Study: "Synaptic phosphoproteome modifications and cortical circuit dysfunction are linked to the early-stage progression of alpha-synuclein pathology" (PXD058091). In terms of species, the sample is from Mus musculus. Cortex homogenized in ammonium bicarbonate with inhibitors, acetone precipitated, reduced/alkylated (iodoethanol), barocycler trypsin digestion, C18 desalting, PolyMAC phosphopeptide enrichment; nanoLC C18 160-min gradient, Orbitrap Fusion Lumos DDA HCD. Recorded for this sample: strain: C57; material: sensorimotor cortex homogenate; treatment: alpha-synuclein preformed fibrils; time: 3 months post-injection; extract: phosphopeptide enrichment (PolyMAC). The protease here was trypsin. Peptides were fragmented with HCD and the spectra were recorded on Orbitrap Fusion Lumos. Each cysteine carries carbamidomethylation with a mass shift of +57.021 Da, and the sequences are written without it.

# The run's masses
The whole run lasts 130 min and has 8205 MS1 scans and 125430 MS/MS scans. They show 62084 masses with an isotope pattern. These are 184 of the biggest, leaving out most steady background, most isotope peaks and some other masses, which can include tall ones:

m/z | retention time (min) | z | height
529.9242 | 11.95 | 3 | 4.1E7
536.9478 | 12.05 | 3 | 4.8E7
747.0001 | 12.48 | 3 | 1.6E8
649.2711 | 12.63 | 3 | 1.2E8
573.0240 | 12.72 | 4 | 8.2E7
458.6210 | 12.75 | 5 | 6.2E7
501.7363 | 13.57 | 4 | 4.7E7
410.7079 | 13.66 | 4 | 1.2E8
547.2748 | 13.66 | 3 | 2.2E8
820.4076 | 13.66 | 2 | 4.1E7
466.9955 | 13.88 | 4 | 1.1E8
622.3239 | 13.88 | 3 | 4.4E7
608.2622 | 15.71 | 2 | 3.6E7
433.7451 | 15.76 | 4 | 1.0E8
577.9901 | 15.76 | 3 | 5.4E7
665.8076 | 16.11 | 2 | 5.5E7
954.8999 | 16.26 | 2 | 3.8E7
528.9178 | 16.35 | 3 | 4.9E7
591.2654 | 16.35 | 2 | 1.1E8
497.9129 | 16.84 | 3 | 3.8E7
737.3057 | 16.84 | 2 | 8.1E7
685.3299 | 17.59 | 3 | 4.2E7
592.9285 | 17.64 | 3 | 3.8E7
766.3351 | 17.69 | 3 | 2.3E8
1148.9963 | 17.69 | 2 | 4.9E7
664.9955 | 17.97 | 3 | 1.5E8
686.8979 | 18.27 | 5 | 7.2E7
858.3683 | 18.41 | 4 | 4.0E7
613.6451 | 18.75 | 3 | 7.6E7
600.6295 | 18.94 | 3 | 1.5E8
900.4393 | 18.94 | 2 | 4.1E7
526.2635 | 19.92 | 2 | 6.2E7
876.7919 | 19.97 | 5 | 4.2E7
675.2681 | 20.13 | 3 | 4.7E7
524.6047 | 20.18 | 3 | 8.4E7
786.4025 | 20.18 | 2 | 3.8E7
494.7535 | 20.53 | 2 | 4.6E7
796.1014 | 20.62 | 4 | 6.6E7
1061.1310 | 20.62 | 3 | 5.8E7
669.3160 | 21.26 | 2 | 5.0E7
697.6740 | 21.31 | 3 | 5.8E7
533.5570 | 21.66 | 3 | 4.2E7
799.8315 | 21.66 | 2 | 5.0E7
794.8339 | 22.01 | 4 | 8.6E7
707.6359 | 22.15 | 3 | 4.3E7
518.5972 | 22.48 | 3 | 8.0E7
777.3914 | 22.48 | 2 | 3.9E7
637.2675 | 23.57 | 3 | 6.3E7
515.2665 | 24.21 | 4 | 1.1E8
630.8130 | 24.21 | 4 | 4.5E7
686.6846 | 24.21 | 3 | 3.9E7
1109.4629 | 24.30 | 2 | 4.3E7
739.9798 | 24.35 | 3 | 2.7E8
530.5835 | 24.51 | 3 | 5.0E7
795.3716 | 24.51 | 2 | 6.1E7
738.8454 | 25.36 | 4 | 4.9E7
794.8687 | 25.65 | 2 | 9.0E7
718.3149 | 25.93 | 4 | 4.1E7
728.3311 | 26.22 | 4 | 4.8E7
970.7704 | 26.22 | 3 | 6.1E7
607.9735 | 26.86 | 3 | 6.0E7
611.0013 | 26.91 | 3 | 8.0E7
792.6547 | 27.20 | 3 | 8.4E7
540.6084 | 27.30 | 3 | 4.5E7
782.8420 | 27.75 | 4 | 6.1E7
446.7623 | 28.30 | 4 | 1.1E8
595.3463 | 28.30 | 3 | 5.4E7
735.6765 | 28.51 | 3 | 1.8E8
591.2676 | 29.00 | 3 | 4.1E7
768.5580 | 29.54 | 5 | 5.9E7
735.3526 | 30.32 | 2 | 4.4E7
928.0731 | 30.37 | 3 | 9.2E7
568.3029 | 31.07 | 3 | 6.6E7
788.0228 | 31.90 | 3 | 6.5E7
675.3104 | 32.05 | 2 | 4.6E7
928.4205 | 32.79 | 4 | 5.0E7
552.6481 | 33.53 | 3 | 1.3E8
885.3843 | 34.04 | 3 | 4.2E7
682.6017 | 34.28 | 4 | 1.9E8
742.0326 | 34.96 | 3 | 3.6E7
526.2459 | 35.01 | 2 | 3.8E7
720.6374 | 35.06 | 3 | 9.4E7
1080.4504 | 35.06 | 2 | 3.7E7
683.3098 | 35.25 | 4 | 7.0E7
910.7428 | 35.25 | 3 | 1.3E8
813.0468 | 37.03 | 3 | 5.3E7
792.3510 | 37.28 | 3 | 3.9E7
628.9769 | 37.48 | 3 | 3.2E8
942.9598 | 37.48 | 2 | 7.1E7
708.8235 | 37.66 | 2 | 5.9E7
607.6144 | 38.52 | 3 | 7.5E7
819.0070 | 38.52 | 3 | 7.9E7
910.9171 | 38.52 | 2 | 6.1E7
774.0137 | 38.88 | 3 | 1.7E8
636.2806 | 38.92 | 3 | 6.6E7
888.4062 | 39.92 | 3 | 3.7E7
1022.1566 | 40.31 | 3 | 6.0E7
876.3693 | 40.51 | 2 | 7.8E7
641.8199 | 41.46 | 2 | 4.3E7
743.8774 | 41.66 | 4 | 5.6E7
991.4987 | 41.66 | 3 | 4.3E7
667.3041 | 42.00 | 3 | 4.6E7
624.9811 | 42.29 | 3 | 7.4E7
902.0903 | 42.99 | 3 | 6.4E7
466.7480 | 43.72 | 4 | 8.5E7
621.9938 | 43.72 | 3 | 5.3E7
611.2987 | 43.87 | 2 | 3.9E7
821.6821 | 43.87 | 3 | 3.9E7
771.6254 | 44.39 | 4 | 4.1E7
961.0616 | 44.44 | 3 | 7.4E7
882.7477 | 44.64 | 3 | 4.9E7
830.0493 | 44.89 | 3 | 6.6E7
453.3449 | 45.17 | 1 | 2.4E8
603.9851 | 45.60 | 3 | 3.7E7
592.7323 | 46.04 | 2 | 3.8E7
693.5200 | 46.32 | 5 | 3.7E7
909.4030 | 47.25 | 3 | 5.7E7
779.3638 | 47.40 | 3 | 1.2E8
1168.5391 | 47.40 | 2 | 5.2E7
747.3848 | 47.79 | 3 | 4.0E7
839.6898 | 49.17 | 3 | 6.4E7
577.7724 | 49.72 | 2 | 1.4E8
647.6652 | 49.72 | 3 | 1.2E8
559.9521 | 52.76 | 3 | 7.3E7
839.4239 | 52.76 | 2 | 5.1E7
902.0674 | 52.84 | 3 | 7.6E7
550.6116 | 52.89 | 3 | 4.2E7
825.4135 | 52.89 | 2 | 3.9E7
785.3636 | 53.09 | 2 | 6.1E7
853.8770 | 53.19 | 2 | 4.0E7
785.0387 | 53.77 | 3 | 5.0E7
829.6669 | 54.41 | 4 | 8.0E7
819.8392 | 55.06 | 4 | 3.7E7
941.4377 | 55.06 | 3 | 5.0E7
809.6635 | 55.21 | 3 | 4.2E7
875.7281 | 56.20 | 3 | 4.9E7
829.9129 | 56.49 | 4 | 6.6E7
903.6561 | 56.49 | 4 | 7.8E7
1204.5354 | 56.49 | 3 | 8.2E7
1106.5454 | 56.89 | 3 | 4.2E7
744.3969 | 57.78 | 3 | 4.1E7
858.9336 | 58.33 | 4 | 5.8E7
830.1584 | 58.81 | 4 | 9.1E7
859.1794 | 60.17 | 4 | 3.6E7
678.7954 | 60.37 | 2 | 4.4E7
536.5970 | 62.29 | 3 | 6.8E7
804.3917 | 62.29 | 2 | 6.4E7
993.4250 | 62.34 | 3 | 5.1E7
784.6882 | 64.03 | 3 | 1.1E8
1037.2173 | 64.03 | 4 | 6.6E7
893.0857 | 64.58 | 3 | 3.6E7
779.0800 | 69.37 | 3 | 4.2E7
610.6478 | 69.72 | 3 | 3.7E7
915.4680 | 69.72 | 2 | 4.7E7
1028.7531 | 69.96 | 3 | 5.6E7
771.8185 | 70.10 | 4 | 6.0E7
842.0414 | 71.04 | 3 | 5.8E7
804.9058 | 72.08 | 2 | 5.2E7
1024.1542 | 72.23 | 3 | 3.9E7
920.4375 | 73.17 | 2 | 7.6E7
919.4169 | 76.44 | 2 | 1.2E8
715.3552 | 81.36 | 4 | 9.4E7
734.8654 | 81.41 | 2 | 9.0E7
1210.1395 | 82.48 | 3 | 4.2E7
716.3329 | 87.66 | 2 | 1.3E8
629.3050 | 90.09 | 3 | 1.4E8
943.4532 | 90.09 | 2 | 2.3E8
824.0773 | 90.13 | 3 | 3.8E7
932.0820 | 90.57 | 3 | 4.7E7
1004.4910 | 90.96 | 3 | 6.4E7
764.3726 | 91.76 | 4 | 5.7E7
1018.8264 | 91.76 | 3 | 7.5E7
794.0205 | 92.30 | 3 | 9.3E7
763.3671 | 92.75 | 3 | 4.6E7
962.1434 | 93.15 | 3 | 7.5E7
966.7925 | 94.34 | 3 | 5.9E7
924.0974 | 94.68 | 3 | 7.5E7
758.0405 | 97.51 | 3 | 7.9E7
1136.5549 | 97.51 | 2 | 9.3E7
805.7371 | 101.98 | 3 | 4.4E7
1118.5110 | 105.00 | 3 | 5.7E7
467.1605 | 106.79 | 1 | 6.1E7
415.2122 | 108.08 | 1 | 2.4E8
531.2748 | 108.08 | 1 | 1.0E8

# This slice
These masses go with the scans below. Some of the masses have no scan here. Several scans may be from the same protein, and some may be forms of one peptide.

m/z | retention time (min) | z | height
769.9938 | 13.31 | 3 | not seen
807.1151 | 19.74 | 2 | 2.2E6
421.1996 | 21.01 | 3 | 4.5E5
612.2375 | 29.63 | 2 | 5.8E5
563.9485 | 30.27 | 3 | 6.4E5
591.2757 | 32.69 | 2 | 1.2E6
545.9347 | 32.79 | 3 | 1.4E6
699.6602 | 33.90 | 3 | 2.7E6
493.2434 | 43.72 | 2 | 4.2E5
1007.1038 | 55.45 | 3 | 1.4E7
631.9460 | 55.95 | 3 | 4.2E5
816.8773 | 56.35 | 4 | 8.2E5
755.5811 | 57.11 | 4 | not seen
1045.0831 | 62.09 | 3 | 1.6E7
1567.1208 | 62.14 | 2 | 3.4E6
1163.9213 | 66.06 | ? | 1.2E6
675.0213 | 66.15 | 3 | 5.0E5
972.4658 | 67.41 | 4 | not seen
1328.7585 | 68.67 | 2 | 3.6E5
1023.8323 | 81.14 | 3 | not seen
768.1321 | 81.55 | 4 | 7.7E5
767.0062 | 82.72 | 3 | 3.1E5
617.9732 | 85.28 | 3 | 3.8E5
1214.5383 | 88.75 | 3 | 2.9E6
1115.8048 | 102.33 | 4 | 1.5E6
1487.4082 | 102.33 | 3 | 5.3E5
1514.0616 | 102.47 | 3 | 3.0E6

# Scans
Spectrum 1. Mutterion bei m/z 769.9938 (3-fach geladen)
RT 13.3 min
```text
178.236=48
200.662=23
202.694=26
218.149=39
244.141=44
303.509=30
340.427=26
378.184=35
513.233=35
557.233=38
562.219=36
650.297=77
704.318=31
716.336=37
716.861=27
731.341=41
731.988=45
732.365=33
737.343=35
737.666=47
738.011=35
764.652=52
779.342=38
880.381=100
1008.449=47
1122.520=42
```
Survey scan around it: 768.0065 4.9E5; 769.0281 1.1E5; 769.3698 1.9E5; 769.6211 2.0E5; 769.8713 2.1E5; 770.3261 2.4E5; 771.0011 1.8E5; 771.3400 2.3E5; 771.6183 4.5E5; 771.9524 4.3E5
Peptide call: RSS[+79.9663]EDKQEM[+15.9949]LQTEGSQCAK
Confidence: 50%
Also possible: RS[+79.9663]SEDKQEM[+15.9949]LQTEGSQCAK (35%)
Localization is not certain.
Peak assignments, taking the likeliest candidate: y2 218.149, b2 244.141, y3 378.184, b5-H3PO4 557.233, y6 650.297, b12-H3PO4²⁺ 716.336, p-H3PO4³⁺ 737.343, y7 779.342, y8 880.381, y9 1008.449

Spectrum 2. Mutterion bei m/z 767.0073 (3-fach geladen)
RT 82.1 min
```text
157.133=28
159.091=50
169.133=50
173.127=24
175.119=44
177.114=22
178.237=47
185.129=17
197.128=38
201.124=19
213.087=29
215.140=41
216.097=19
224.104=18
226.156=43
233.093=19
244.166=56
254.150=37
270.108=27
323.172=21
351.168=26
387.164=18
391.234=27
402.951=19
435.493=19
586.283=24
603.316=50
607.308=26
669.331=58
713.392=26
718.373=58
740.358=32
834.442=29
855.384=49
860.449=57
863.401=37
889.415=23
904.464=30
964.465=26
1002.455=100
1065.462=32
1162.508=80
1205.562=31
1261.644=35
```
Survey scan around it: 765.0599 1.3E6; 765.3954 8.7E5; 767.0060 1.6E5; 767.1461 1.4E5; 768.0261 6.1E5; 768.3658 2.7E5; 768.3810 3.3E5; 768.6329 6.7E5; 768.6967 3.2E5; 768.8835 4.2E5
Peptide call: LAS[+79.9663]IDEKNWPSDEMPDFPK
Confidence: 90%
Also possible: none close
Peak assignments: a2 157.133, W immonium 159.091, b2 185.129, y2-H2O 226.156, y2 244.166, b3-H3PO4 254.150, y3 391.234, y5-NH3 586.283, y5 603.316, y7 863.401, y9 1065.462, y10 1162.508

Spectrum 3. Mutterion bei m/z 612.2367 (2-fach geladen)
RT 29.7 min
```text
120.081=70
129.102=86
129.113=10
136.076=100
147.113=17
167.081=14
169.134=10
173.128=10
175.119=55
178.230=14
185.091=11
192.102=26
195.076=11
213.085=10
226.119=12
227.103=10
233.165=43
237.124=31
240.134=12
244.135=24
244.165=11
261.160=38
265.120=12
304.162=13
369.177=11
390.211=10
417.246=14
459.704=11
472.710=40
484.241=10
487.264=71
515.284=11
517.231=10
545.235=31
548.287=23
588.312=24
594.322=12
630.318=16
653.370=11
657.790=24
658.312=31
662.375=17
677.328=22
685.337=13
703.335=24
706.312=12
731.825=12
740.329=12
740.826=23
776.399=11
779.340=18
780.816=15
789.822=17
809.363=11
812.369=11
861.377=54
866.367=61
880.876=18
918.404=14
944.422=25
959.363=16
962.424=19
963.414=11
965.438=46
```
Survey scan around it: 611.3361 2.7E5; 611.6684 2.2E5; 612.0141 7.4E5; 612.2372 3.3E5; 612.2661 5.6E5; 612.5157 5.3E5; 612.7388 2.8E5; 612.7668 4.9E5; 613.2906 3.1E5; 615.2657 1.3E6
Peptide call: YTS[+79.9663]DEMLER
Confidence: 99%
Also possible: none close
Peak assignments: R immonium 129.113, Y immonium 136.076, y1 175.119, a2 237.124, b2 265.120, y2 304.162, y3 417.246, y4 548.287, y5 677.328, y7-H3PO4 861.377, y7 959.363, y8-H3PO4 962.424

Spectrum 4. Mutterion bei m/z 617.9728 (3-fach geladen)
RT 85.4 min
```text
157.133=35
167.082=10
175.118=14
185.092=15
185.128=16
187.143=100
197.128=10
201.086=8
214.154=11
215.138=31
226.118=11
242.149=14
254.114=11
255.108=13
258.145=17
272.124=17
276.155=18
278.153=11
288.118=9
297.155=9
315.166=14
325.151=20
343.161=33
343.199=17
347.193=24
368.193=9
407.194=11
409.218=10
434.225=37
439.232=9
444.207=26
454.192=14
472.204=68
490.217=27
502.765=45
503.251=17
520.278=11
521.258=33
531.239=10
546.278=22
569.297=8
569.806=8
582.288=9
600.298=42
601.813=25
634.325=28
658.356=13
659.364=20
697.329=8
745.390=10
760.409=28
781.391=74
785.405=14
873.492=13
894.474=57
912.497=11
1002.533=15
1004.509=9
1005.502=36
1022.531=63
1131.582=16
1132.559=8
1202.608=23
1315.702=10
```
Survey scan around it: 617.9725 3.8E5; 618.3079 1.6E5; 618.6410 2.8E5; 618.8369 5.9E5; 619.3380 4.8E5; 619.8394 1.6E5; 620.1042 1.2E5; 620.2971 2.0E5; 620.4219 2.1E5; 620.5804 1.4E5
Peptide call: ALNS[+79.9663]ALAEEITLHYAR
Confidence: 99%
Also possible: none close
Peak assignments: a2 157.133, y1 175.118, b2 185.128, b4-H3PO4 368.193, y3 409.218, b5-H3PO4 439.232, y4 546.278, y10²⁺ 601.813, y11²⁺ 658.356, y5 659.364, y6 760.409, y14-H3PO4²⁺ 785.405, y7 873.492, y8 1002.533, y9 1131.582, y10 1202.608, y11 1315.702

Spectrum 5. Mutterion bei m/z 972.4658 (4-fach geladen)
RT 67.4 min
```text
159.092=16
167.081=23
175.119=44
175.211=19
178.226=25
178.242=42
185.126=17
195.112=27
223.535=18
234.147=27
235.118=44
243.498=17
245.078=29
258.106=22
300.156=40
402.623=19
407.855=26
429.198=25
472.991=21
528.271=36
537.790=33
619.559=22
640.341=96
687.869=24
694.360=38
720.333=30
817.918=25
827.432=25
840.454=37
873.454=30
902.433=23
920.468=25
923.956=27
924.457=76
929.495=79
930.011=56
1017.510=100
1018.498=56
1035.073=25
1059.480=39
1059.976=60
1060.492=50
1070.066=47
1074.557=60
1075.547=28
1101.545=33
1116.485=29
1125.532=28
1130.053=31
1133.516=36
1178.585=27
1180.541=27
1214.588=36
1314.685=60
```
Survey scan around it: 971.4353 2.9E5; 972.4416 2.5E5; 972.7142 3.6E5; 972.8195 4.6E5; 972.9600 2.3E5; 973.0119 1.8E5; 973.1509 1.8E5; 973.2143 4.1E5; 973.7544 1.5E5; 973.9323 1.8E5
Peptide call: ALDEVTSS[+79.9663]QPPPPPPPPPPTQEAQETTPSLDEELSK
Confidence: 20%
Also possible: ALDEVTSSQPPPPPPPPPPTQEAQETT[+79.9663]PSLDEELSK (15%); ALDEVTS[+79.9663]SQPPPPPPPPPPTQEAQETTPSLDEELSK (10%); ALDEVTSSQPPPPPPPPPPTQEAQET[+79.9663]TPSLDEELSK (5%)
Localization is not certain.
Peak assignments, taking the likeliest candidate: b2 185.126, y2 234.147, b3 300.156, b4 429.198, b5 528.271, y6 720.333, y8-H2O 902.433, y8 920.468, y9 1017.510, y10-NH3 1101.545

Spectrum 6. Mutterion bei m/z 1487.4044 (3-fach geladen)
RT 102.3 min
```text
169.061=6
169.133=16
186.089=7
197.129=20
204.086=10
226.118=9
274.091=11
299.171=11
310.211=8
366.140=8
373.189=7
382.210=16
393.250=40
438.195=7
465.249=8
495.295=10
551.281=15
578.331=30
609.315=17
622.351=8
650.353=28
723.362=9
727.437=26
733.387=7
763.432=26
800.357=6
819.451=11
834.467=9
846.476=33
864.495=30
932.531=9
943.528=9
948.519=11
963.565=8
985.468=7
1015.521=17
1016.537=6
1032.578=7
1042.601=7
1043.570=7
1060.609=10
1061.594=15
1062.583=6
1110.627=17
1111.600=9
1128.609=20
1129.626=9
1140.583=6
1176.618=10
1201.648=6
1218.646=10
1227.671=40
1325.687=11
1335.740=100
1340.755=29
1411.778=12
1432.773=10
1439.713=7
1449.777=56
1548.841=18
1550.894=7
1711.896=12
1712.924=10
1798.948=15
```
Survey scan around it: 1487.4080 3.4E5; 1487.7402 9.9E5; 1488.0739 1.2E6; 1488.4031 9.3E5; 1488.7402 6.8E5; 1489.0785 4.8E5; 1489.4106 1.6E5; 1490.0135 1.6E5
Peptide call: GQPVLT[+79.9663]PPDQLVIANIDQSDFEGFSYVNPQFVHPILQSAV
Confidence: 90%
Also possible: none close
Peak assignments: b2-NH3 169.061, internal PV-CO 169.133, b2 186.089, internal PV 197.129, internal QP 226.118, internal IAN 299.171, internal PVL 310.211, internal PQF 373.189, b4 382.210, internal PPDQ 438.195, b5 495.295, internal PPDQL 551.281, b6-H3PO4 578.331, internal PQFVH 609.315, internal PPDQLV 650.353, y7 727.437, y8-H2O 846.476, y8 864.495, y9 963.565, b10-H3PO4 1015.521, y10 1110.627, b11-H3PO4 1128.609, b12-H3PO4 1227.671, y12 1335.740, b13-H3PO4 1340.755, b14-H3PO4 1411.778, y13-NH3 1432.773, y13 1449.777, y14 1548.841, y15 1711.896, y16 1798.948

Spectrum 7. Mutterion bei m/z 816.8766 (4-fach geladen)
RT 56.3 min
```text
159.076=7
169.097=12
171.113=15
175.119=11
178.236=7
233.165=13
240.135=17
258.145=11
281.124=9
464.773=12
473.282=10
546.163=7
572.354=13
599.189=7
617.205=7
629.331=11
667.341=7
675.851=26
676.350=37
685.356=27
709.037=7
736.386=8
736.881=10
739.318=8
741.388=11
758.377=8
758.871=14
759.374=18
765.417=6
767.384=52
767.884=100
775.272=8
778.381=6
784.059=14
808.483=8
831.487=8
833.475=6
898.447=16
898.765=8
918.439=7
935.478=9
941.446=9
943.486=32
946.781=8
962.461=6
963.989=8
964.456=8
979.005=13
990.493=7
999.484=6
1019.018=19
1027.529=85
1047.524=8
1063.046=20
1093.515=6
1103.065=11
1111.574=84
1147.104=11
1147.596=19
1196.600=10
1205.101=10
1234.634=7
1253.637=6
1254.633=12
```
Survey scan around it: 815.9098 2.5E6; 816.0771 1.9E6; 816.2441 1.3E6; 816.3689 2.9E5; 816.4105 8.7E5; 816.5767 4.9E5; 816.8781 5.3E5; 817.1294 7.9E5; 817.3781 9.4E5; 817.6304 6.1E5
Peptide call: VASASGGS[+79.9663]CDAPAPAPFNHRPGRPYCPFIK
Confidence: 50%
Also possible: VASAS[+79.9663]GGSCDAPAPAPFNHRPGRPYCPFIK (30%); VAS[+79.9663]ASGGSCDAPAPAPFNHRPGRPYCPFIK (10%)
Localization is not certain.
Peak assignments, taking the likeliest candidate: b2 171.113, b3-H2O 240.135, b3 258.145, y15³⁺ 629.331, y17³⁺ 685.356, y18³⁺ 709.037, y19³⁺ 741.388, y15²⁺ 943.486, y16²⁺ 979.005, y17-NH3²⁺ 1019.018, y17²⁺ 1027.529, y18²⁺ 1063.046, y19-NH3²⁺ 1103.065, y19²⁺ 1111.574, y20²⁺ 1147.104, y20²⁺+i 1147.596, y10 1234.634

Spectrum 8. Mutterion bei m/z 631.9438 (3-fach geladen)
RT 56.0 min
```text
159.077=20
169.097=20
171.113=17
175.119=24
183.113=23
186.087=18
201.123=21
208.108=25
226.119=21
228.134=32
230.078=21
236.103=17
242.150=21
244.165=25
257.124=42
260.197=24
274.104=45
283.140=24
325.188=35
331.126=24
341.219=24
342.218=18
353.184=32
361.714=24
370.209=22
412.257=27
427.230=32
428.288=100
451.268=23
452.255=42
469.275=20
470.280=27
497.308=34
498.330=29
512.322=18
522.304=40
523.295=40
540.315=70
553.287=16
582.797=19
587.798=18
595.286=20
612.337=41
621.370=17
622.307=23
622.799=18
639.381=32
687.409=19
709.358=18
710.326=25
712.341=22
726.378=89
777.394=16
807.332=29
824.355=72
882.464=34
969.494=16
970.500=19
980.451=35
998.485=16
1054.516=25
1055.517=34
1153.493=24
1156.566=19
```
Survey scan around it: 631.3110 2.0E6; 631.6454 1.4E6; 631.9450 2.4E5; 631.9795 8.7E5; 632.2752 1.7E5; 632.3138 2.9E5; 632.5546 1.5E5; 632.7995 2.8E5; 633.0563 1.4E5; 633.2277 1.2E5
Peptide call: LNINS[+79.9663]S[+79.9663]PDEHEPLLR
Confidence: 90%
Also possible: none close
Peak assignments: y1 175.119, b2 228.134, b3 341.219, y9²⁺ 553.287, y10-H3PO4²⁺ 587.798

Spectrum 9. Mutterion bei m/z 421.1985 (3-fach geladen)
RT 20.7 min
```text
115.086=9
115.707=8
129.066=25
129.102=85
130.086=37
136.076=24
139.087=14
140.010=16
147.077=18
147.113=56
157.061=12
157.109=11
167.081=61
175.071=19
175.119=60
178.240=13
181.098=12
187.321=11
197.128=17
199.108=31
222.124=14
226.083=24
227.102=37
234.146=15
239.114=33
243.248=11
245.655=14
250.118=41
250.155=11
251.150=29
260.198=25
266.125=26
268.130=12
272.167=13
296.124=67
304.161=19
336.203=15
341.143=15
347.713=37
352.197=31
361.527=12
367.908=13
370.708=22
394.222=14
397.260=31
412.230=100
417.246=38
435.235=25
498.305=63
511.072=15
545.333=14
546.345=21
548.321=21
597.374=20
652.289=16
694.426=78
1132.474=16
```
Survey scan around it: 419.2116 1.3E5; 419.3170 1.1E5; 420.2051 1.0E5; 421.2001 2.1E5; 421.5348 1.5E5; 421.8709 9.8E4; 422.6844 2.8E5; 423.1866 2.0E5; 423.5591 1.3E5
Peptide call: SSS[+79.9663]PEPVTHLK
Confidence: 75%
Also possible: SS[+79.9663]SPEPVTHLK (15%); S[+79.9663]SSPEPVTHLK (5%)
Localization is not certain.
Peak assignments, taking the likeliest candidate: y1-H2O 129.102, y1-NH3 130.086, a2 147.077, y1 147.113, b2-H2O 157.061, b2 175.071, y2 260.198, b4-H3PO4 341.143, y6²⁺ 347.713, internal THL 352.197, y3 397.260, internal PVTH 435.235, y4 498.305, internal PVTHL 548.321, y5 597.374, y6 694.426

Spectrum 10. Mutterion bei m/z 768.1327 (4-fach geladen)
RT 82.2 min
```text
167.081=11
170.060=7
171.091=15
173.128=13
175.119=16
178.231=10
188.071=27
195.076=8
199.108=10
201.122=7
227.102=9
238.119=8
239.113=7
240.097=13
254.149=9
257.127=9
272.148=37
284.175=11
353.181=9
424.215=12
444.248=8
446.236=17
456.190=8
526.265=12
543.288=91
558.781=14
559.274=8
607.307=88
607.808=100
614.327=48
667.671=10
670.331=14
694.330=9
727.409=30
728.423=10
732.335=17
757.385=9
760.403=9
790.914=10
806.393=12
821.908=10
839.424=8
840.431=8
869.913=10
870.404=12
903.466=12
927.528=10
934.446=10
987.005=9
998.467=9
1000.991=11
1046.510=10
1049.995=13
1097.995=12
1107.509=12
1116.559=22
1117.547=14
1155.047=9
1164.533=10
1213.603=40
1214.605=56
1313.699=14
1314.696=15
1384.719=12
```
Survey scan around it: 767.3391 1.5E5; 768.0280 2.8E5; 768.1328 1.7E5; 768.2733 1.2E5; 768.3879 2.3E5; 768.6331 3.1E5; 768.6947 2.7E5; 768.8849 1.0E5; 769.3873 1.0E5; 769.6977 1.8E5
Peptide call: QQIAMS[+79.9663]AIVRSPEHQPSAMSLLAPPSSR
Confidence: 50%
Also possible: QQIAMSAIVRS[+79.9663]PEHQPSAMSLLAPPSSR (35%)
Localization is not certain.
Peak assignments, taking the likeliest candidate: y1 175.119, b2-H2O 239.113, b2-NH3 240.097, b2 257.127, y5²⁺ 272.148, b3-NH3 353.181, b4-NH3 424.215, y4 446.236, y5-NH3 526.265, y5 543.288, y6 614.327, y7 727.409, b15-H2O²⁺ 869.913, b15-NH3²⁺ 870.404, y9 927.528, y13 1313.699, y13+i 1314.696

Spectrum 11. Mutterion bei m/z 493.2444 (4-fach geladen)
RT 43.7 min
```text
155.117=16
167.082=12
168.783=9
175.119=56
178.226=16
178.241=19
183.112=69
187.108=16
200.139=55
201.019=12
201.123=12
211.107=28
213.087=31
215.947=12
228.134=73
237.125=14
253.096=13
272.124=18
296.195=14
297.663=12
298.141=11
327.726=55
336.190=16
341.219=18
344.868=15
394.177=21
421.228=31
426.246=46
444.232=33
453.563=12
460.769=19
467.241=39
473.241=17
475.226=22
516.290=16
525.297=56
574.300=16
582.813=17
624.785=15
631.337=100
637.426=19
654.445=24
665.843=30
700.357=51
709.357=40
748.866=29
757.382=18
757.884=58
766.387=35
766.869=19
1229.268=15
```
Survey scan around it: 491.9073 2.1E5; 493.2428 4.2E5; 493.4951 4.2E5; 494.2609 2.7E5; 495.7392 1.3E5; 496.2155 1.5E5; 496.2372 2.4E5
Compared with scan 8, the neutral mass is about 76.14 Da heavier. The peaks in common include that scan's b2, b3 and y1.
Peptide call: LNINSS[+79.9663]PDEHEPLLRR
Confidence: 95%
Also possible: none close
Peak assignments: y1 175.119, a2 200.139, b2-NH3 211.107, internal PD 213.087, b2 228.134, y5²⁺ 327.726, b3 341.219, y10³⁺ 421.228, y7²⁺ 460.769, y8-H2O²⁺ 516.290, y8²⁺ 525.297, y9-NH3²⁺ 574.300, y9²⁺ 582.813, y10²⁺ 631.337, y5-NH3 637.426, y5 654.445, y11-H3PO4²⁺ 665.843, y12-H3PO4²⁺ 709.357, y13-H3PO4²⁺ 766.387

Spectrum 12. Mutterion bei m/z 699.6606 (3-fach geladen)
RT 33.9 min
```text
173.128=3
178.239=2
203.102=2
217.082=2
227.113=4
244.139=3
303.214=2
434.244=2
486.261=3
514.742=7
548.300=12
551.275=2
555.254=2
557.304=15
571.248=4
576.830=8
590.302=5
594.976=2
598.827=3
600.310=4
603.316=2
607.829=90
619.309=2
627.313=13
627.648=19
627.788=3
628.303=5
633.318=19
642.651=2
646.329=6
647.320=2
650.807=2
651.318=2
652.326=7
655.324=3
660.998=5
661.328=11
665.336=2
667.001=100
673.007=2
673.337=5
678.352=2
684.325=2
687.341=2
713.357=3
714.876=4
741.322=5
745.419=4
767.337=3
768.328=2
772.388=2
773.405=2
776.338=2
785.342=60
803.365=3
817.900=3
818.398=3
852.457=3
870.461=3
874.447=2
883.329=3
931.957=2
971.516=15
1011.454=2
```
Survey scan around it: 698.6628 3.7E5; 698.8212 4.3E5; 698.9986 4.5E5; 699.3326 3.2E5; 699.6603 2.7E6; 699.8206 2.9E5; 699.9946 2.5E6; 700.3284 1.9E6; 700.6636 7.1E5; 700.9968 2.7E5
Peptide call: T[+79.9663]ESRDVDSRPEIQRLDT
Confidence: 60%
Also possible: TES[+79.9663]RDVDSRPEIQRLDT (40%)
Localization is not certain.
Peak assignments, taking the likeliest candidate: y2-H2O 217.082, internal SR 244.139, y8²⁺ 486.261, b9-H3PO4²⁺ 514.742, b5-H3PO4 571.248, y10-H2O²⁺ 598.827, y10²⁺ 607.829, b11-H3PO4²⁺ 627.788, y11²⁺ 665.336, p-H3PO4³⁺ 667.001, b12-H3PO4²⁺ 684.325, y12²⁺ 714.876, y6 745.419, y13²⁺ 772.388, b7-H3PO4 785.342, b7 883.329, y8 971.516

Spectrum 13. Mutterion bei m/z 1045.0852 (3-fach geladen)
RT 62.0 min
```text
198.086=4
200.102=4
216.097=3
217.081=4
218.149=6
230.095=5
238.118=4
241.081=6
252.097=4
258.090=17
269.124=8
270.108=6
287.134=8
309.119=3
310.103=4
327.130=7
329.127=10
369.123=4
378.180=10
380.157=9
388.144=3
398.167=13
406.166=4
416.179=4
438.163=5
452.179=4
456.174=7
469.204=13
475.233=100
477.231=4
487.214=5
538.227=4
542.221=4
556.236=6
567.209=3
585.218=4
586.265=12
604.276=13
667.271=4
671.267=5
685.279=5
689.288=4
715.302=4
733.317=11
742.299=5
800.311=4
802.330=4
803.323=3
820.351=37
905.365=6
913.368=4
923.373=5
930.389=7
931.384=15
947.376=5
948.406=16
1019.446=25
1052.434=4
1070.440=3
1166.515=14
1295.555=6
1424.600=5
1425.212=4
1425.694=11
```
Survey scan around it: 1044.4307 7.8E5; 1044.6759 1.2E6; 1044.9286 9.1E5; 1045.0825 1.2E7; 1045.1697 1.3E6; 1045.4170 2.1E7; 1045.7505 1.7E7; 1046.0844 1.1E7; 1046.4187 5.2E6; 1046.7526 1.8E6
Peptide call: EGTQASEGYFSQS[+79.9663]QEEEFAQSEEPCAK
Confidence: 65%
Also possible: EGTQASEGYFS[+79.9663]QSQEEEFAQSEEPCAK (30%)
Localization is not certain.
Peak assignments, taking the likeliest candidate: internal SQ-H2O 198.086, internal QA 200.102, internal SQ 216.097, internal SE 217.081, y2 218.149, internal PC-CO 230.095, y4²⁺ 238.118, internal PC 258.090, internal GTQ-H2O 269.124, b3-H2O 270.108, internal GTQ 287.134, internal PCA 329.127, y3 378.180, b4-H2O 398.167, b4 416.179, b5-H2O 469.204, y4 475.233, b5 487.214, b6-H2O 556.236, y5-H2O 586.265, y5 604.276, b7-H2O 685.279, y6-H2O 715.302, y6 733.317, b8-H2O 742.299, y7-NH3 803.323, y7 820.351, b9-H2O 905.365, b9 923.373, y8-NH3 931.384, y8 948.406, y9 1019.446, b10-H2O 1052.434, b10 1070.440, y10 1166.515, y11 1295.555, y12 1424.600

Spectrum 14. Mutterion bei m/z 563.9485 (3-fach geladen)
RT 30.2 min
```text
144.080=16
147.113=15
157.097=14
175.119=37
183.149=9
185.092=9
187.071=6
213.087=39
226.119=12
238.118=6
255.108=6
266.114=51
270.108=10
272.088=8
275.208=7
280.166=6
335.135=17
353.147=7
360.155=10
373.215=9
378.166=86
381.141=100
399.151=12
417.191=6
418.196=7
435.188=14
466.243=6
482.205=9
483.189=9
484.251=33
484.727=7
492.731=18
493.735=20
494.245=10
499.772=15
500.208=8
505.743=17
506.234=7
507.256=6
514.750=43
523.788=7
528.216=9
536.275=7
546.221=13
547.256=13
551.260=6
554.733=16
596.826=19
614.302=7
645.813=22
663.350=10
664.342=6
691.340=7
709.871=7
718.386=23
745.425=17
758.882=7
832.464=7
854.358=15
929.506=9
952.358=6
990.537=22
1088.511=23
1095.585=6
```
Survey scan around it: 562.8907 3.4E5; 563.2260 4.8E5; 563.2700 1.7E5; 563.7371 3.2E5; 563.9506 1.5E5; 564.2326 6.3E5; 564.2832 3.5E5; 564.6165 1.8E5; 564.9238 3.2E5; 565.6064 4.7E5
Peptide call: GVDKPPS[+79.9663]PSPIEMKK
Confidence: 98%
Also possible: none close
Peak assignments: y1 147.113, b2 157.097, y2 275.208, y6²⁺ 373.215, y9-H3PO4²⁺ 499.772, y11-H3PO4²⁺ 596.826, y11²⁺ 645.813, b7-H3PO4 663.350, y12²⁺ 709.871, y13-H3PO4²⁺ 718.386, y6 745.425, y7 832.464, y8 929.506, y10-H3PO4 1095.585

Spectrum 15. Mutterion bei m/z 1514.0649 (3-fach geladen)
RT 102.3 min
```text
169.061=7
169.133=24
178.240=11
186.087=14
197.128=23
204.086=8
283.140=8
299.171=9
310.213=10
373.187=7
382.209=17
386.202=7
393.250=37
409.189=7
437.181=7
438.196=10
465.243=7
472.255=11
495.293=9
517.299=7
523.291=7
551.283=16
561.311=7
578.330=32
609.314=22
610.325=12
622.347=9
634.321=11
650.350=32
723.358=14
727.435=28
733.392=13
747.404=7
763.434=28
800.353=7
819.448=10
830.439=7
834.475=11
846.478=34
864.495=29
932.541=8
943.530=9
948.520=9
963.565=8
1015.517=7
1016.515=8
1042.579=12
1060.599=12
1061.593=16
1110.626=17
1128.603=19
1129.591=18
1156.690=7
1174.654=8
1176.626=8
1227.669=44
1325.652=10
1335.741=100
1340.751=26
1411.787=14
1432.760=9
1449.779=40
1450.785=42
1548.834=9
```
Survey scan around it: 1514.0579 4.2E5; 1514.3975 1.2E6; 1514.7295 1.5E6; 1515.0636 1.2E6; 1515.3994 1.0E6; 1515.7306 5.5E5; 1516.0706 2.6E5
Compared with scan 6, the neutral mass is about 79.98 Da heavier. Shared peaks include scan 6's b4, b5, y7, y8, y9, y10, y12 and y13.
Peptide call: GQPVLT[+79.9663]PPDQLVIANIDQSDFEGFS[+79.9663]YVNPQFVHPILQSAV
Confidence: 70%
Also possible: GQPVLT[+79.9663]PPDQLVIANIDQS[+79.9663]DFEGFSYVNPQFVHPILQSAV (15%)
Localization is not certain.
Peak assignments, taking the likeliest candidate: b2-NH3 169.061, internal PV-CO 169.133, b2 186.087, internal PV 197.128, b3 283.140, internal IAN 299.171, internal PVL 310.213, internal PQF 373.187, b4 382.209, y4-H2O 386.202, internal PPDQ 438.196, internal PQFV 472.255, b5 495.293, y5 517.299, internal PPDQL 551.283, b6-H3PO4 578.330, internal PQFVH 609.314, internal PPDQLV 650.350, y7 727.435, y8-H2O 846.478, y8 864.495, y9 963.565, b10-H3PO4 1015.517, b10-H3PO4+i 1016.515, y10 1110.626, b11-H3PO4 1128.603, b12-H3PO4 1227.669, b12 1325.652, y12 1335.741, b13-H3PO4 1340.751, b14-H3PO4 1411.787, y13-NH3 1432.760, y13 1449.779, y13+i 1450.785

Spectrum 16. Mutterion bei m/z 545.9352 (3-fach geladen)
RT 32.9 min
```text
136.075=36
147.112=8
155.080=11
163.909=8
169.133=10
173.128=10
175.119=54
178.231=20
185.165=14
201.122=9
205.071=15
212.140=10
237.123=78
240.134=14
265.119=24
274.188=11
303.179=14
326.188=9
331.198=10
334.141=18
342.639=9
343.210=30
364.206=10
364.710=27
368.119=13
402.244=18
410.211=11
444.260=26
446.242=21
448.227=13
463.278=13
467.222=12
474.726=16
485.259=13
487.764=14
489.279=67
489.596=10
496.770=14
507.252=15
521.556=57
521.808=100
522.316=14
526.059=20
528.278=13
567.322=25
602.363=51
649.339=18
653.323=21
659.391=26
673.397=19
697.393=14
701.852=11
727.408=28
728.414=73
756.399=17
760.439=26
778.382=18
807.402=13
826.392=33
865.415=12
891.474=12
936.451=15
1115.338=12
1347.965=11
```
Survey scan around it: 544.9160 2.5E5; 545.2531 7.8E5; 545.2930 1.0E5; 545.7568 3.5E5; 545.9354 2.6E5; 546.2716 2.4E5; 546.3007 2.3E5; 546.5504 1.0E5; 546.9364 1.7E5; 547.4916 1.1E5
Peptide call: T[+79.9663]PRPGSAESALSVQR
Confidence: 70%
Also possible: TPRPGS[+79.9663]AESALSVQR (30%)
Localization is not certain.
Peak assignments, taking the likeliest candidate: y1 175.119, y2 303.179, y3 402.244, y4 489.279, y5 602.363, b7-H3PO4 649.339, y6 673.397, y7 760.439, b8-H3PO4 778.382, b9-H3PO4 865.415, b10-H3PO4 936.451

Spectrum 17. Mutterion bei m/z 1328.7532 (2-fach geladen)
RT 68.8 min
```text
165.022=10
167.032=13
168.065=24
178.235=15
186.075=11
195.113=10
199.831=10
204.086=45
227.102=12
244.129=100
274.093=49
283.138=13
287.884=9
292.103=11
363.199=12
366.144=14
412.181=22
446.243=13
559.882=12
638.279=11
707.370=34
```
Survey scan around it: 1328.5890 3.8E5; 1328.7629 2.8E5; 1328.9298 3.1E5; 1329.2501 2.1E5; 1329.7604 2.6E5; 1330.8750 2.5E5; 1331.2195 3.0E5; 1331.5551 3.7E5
Peptide call: not identified

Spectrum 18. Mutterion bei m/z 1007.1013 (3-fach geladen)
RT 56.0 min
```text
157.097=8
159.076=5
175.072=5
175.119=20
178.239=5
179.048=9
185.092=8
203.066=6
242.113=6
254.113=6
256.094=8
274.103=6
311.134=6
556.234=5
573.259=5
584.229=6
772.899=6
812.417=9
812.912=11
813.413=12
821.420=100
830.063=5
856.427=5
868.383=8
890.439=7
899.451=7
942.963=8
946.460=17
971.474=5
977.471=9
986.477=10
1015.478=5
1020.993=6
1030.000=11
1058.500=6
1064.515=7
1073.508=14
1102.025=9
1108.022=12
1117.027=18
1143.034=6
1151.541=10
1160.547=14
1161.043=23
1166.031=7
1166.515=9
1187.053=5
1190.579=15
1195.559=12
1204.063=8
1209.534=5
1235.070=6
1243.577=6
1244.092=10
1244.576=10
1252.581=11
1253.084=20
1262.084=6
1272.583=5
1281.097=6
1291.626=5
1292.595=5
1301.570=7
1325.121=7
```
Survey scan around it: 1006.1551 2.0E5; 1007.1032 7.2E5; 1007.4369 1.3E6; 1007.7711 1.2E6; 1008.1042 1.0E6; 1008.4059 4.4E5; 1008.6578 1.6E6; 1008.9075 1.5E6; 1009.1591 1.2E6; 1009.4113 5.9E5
Peptide call: ASDSGPSSSSSSSSS[+79.9663]PPRTPFPYITCHR
Confidence: 80%
Also possible: ASDSGPSSSSSSSS[+79.9663]SPPRTPFPYITCHR (15%)
Localization is not certain.
Peak assignments, taking the likeliest candidate: internal PS-CO 157.097, b2 159.076, internal SS 175.072, y1 175.119, internal PS 185.092, internal SD 203.066, internal SGP 242.113, b3-H2O 256.094, b3 274.103, y4-NH3 556.234, y4 573.259, b7-H2O 584.229, y12²⁺ 772.899, y13-H2O²⁺ 812.417, y13-NH3²⁺ 812.912, y13-NH3²⁺+i 813.413, y13²⁺ 821.420, y15-H3PO4²⁺ 899.451, y16-H3PO4²⁺ 942.963, y7 946.460, y17-H3PO4²⁺ 986.477, y18-H3PO4²⁺ 1030.000, y19-H3PO4²⁺ 1073.508, y20-H3PO4²⁺ 1117.027, y21-H3PO4²⁺ 1160.547, y21-H3PO4²⁺+i 1161.043, y20²⁺ 1166.031, y9 1190.579, y22-H3PO4²⁺ 1204.063, y21²⁺ 1209.534, y23-H3PO4²⁺ 1252.581, y23-H3PO4²⁺+i 1253.084, y24-H3PO4²⁺ 1281.097, y10 1291.626, y23²⁺ 1301.570

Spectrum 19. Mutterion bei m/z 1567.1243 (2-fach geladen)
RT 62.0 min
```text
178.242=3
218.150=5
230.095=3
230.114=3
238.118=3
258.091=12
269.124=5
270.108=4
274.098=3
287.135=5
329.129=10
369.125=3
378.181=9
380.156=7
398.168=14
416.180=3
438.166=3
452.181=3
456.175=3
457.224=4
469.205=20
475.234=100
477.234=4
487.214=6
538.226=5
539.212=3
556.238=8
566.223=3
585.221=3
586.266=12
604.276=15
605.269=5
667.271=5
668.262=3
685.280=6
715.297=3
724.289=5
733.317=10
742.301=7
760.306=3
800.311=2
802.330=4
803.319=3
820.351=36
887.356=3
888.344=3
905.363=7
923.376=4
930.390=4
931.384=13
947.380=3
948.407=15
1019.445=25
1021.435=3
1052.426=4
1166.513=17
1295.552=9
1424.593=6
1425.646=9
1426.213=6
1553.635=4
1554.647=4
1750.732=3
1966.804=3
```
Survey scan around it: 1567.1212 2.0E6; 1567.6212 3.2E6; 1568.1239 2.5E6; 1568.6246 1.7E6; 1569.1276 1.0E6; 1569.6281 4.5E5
Peptide call: EGTQASEGYFSQS[+79.9663]QEEEFAQSEEPCAK
Confidence: 70%
Also possible: EGTQASEGYFS[+79.9663]QSQEEEFAQSEEPCAK (30%)
Localization is not certain.
Peak assignments, taking the likeliest candidate: y2 218.150, internal PC-CO 230.095, internal TQ 230.114, internal PC 258.091, internal GTQ-H2O 269.124, b3-H2O 270.108, internal GTQ 287.135, internal PCA 329.129, y3 378.181, b4-H2O 398.168, b4 416.180, y4-H2O 457.224, b5-H2O 469.205, y4 475.234, b5 487.214, b6-H2O 556.238, y5-H2O 586.266, y5 604.276, b7-H2O 685.280, y6 733.317, b8-H2O 742.301, b8 760.306, y7-H2O 802.330, y7-NH3 803.319, y7 820.351, b9-H2O 905.363, b9 923.376, y8-H2O 930.390, y8-NH3 931.384, y8 948.407, y9 1019.445, b10-H2O 1052.426, y10 1166.513, y11 1295.552, y12 1424.593, y13 1553.635, y13+i 1554.647, y15-H3PO4 1750.732

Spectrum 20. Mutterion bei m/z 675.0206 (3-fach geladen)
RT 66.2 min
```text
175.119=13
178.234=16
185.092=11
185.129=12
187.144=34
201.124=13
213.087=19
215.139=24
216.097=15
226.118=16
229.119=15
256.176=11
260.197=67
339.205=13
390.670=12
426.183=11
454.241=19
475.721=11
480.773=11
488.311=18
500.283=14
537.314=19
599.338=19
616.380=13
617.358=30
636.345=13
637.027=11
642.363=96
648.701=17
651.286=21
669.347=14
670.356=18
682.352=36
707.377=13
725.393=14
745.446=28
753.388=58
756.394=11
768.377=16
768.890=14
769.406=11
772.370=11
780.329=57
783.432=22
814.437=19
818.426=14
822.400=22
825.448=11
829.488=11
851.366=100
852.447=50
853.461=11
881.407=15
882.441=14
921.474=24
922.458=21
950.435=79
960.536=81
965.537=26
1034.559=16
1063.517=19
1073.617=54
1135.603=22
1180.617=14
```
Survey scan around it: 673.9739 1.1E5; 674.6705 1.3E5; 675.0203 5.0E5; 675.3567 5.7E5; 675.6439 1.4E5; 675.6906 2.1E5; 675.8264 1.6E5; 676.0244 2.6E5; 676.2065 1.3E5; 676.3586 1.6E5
Peptide call: RVS[+79.9663]EVEAVLSQKEVELK
Confidence: 99%
Also possible: none close
Peak assignments: internal LS 201.124, internal SQ 216.097, internal EV 229.119, b2 256.176, y2 260.197, b6²⁺ 390.670, b7²⁺ 426.183, b4-H3PO4 454.241, b8²⁺ 475.721, y8²⁺ 480.773, y4 488.311, y9²⁺ 537.314, y5-H2O 599.338, p-H3PO4³⁺ 642.363, b5 651.286, p-NH3³⁺ 669.347, b6-H3PO4 682.352, y6 745.446, b7-H3PO4 753.388, b13²⁺ 768.377, b6 780.329, b7 851.366, b15²⁺ 882.441, b8 950.435, y8 960.536, b9-H3PO4 965.537, b9 1063.517, y9 1073.617

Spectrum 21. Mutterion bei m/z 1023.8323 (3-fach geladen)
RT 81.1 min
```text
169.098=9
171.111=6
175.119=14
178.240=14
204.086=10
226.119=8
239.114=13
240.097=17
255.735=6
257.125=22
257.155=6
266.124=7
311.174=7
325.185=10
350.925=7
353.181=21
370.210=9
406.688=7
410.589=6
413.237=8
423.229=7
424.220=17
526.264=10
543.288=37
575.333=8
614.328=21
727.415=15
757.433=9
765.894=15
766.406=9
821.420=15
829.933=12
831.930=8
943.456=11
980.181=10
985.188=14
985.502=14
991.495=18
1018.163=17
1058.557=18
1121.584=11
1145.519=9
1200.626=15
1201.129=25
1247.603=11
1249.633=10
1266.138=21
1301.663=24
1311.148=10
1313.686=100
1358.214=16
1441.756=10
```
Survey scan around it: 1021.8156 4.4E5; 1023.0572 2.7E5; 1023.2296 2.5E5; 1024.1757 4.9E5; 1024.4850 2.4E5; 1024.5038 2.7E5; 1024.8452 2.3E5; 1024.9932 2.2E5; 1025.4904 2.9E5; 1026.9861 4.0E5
Peptide call: QQIAMSAIVRS[+79.9663]PEHQPSAMSLLAPPSSR
Confidence: 80%
Also possible: QQIAMS[+79.9663]AIVRSPEHQPSAMSLLAPPSSR (10%)
Localization is not certain.
Peak assignments, taking the likeliest candidate: internal AP 169.098, y1 175.119, internal QP 226.119, b2-H2O 239.114, b2-NH3 240.097, b2 257.125, internal HQ 266.124, b3-NH3 353.181, b3 370.210, b4-H2O 423.229, b4-NH3 424.220, y5-NH3 526.264, y5 543.288, y6 614.328, y7 727.415, b14-H3PO4²⁺ 765.894, b15-H3PO4²⁺ 829.933, p-NH3³⁺ 1018.163, y10 1058.557, y21-H3PO4²⁺ 1121.584, y23-H3PO4²⁺ 1200.626, y23-H3PO4²⁺+i 1201.129, b11-H2O 1247.603, y23²⁺ 1249.633, y24-H3PO4²⁺ 1266.138, y25-H3PO4²⁺ 1301.663, y13 1313.686, y26-H3PO4²⁺ 1358.214, y14 1441.756

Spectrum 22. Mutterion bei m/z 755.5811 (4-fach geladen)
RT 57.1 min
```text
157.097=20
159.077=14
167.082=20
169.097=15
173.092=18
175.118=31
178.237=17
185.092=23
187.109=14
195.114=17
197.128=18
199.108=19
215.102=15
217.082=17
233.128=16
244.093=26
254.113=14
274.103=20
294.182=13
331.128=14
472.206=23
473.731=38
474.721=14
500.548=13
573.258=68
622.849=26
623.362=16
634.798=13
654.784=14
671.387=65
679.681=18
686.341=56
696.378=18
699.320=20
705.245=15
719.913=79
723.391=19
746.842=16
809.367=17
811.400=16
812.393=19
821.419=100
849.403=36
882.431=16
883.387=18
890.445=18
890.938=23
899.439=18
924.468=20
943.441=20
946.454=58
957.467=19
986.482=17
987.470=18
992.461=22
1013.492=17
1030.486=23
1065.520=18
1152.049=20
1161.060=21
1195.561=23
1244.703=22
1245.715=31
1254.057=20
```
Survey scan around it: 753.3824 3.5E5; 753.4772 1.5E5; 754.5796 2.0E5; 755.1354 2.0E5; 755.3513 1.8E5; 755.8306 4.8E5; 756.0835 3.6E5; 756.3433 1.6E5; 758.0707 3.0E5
Peptide call: ASDSGPSSSSSSSSS[+79.9663]PPRTPFPYITCHR
Confidence: 60%
Also possible: ASDSGPSSSSSSSS[+79.9663]SPPRTPFPYITCHR (15%)
Localization is not certain.
Peak assignments, taking the likeliest candidate: b2 159.077, y1 175.118, b3 274.103, y3 472.206, y7²⁺ 473.731, y4 573.258, y5 686.341, internal PPRTPF 696.378, y13²⁺ 821.419, y6 849.403, y15-H3PO4²⁺ 899.439, y7 946.454, y17-H3PO4²⁺ 986.482

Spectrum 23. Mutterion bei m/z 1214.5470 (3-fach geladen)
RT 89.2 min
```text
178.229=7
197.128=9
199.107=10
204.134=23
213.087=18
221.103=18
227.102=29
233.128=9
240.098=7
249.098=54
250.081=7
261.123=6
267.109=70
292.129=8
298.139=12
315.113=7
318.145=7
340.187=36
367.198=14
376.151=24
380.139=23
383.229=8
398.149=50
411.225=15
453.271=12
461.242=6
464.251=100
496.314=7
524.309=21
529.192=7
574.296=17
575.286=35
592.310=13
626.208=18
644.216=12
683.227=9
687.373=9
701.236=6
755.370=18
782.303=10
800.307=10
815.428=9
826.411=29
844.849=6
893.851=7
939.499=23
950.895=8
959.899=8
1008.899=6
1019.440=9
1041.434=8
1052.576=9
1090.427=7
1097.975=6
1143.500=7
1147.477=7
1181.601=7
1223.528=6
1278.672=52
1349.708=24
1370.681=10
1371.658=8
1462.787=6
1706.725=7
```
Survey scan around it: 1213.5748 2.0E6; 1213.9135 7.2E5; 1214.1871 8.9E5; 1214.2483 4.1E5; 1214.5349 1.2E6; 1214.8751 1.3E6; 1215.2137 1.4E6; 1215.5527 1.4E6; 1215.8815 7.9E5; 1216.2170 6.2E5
Peptide call: EHMMDGVTTRTFCGT[+79.9663]PDYIAPEIIAYQPYGK
Confidence: 65%
Also possible: EHMMDGVTT[+79.9663]RTFCGTPDYIAPEIIAYQPYGK (10%); EHMMDGVTTRT[+79.9663]FCGTPDYIAPEIIAYQPYGK (10%); EHMMDGVT[+79.9663]TRTFCGTPDYIAPEIIAYQPYGK (10%)
Localization is not certain.
Peak assignments, taking the likeliest candidate: internal PE-CO 199.107, y2 204.134, internal PD 213.087, internal PE 227.102, internal PY-CO 233.128, b2-H2O 249.098, internal PY 261.123, b2 267.109, internal YQ 292.129, internal APE 298.139, internal PYG 318.145, internal PEI 340.187, y3 367.198, internal PDY 376.151, b3-H2O 380.139, b3 398.149, internal IAPE 411.225, internal PEII 453.271, y4 464.251, internal PEIIA 524.309, b4 529.192, y5-NH3 575.286, y5 592.310, b5-H2O 626.208, b5 644.216, b6-H2O 683.227, internal PEIIAY 687.373, b6 701.236, y6 755.370, b7-H2O 782.303, b7 800.307, y7 826.411, b15-H2O²⁺ 893.851, y8 939.499, b17-H3PO4²⁺ 959.899, b18-H3PO4²⁺ 1041.434, y9 1052.576, b18²⁺ 1090.427, b19-H3PO4²⁺ 1097.975, y11 1278.672, y12 1349.708, y13 1462.787, b15-H3PO4 1706.725

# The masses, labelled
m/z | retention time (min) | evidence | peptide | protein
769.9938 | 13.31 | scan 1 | RSS[+79.9663]EDKQEM[+15.9949]LQTEGSQCAK (site uncertain) | Atp6v1h
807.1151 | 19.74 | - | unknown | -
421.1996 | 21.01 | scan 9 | SSS[+79.9663]PEPVTHLK (site uncertain) | Arhgap1
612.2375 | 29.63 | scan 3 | YTS[+79.9663]DEMLER | Ablim3
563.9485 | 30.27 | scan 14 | GVDKPPS[+79.9663]PSPIEMKK | Bcl11a
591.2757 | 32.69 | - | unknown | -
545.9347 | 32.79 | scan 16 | T[+79.9663]PRPGSAESALSVQR (site uncertain) | Zdhhc8
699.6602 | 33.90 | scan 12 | T[+79.9663]ESRDVDSRPEIQRLDT (site uncertain) | Cmtm4
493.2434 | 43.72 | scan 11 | LNINSS[+79.9663]PDEHEPLLRR | Bmpr2
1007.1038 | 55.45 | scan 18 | ASDSGPSSSSSSSSS[+79.9663]PPRTPFPYITCHR (site uncertain) | Dbn1
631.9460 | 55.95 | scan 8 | LNINS[+79.9663]S[+79.9663]PDEHEPLLR | Bmpr2
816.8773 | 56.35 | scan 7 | VASASGGS[+79.9663]CDAPAPAPFNHRPGRPYCPFIK (site uncertain) | Dbn1
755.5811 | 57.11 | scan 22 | ASDSGPSSSSSSSSS[+79.9663]PPRTPFPYITCHR (uncertain) | Dbn1, if the peptide is right
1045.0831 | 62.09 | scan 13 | EGTQASEGYFSQS[+79.9663]QEEEFAQSEEPCAK (site uncertain) | Dbn1
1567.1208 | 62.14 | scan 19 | EGTQASEGYFSQS[+79.9663]QEEEFAQSEEPCAK (site uncertain) | Dbn1
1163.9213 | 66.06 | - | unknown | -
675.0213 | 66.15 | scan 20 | RVS[+79.9663]EVEAVLSQKEVELK | Cit
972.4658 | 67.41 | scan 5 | ALDEVTSS[+79.9663]QPPPPPPPPPPTQEAQETTPSLDEELSK (only a guess) | Dbn1, if the peptide is right
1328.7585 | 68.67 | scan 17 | unknown | -
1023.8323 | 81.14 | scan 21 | QQIAMSAIVRS[+79.9663]PEHQPSAMSLLAPPSSR (site uncertain) | Cit
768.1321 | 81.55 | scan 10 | QQIAMS[+79.9663]AIVRSPEHQPSAMSLLAPPSSR (site uncertain) | Cit
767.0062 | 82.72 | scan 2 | LAS[+79.9663]IDEKNWPSDEMPDFPK | Arhgap1
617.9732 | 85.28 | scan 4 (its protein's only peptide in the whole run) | ALNS[+79.9663]ALAEEITLHYAR | Ppp1r3f (rests on one peptide)
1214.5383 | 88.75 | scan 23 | EHMMDGVTTRTFCGT[+79.9663]PDYIAPEIIAYQPYGK (site uncertain) | Prkca
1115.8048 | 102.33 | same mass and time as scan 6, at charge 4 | GQPVLT[+79.9663]PPDQLVIANIDQSDFEGFSYVNPQFVHPILQSAV | Prkca
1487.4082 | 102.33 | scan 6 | GQPVLT[+79.9663]PPDQLVIANIDQSDFEGFSYVNPQFVHPILQSAV | Prkca
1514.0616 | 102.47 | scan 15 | GQPVLT[+79.9663]PPDQLVIANIDQSDFEGFS[+79.9663]YVNPQFVHPILQSAV (site uncertain) | Prkca

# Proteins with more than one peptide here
- Scans 2 and 9: 2 peptides of Rho GTPase-activating protein 1 (Arhgap1, Q5FWK3). These scans cover residues 25-43 and 49-59 of its 439 residues.
- Scans 6, 15 and 23: 2 peptides of Protein kinase C alpha type (Prkca, P20444). These scans cover residues 487-517 and 633-672 of its 672 residues.
- Scans 7, 13, 18 and 19: 3 peptides of Drebrin (Dbn1, Q9QXS6). These scans cover residues 300-357 and 646-672 of its 706 residues. Scans 5 and 22 may belong here too.
- Scans 8 and 11: 2 peptides of Bone morphogenetic protein receptor type-2 (Bmpr2, O35607). These scans cover residues 858-873 of its 1038 residues.
- Scans 10, 20 and 21: 2 peptides of Citron Rho-interacting kinase (Cit, P49025). These scans cover residues 477-493 and 1338-1365 of its 2055 residues.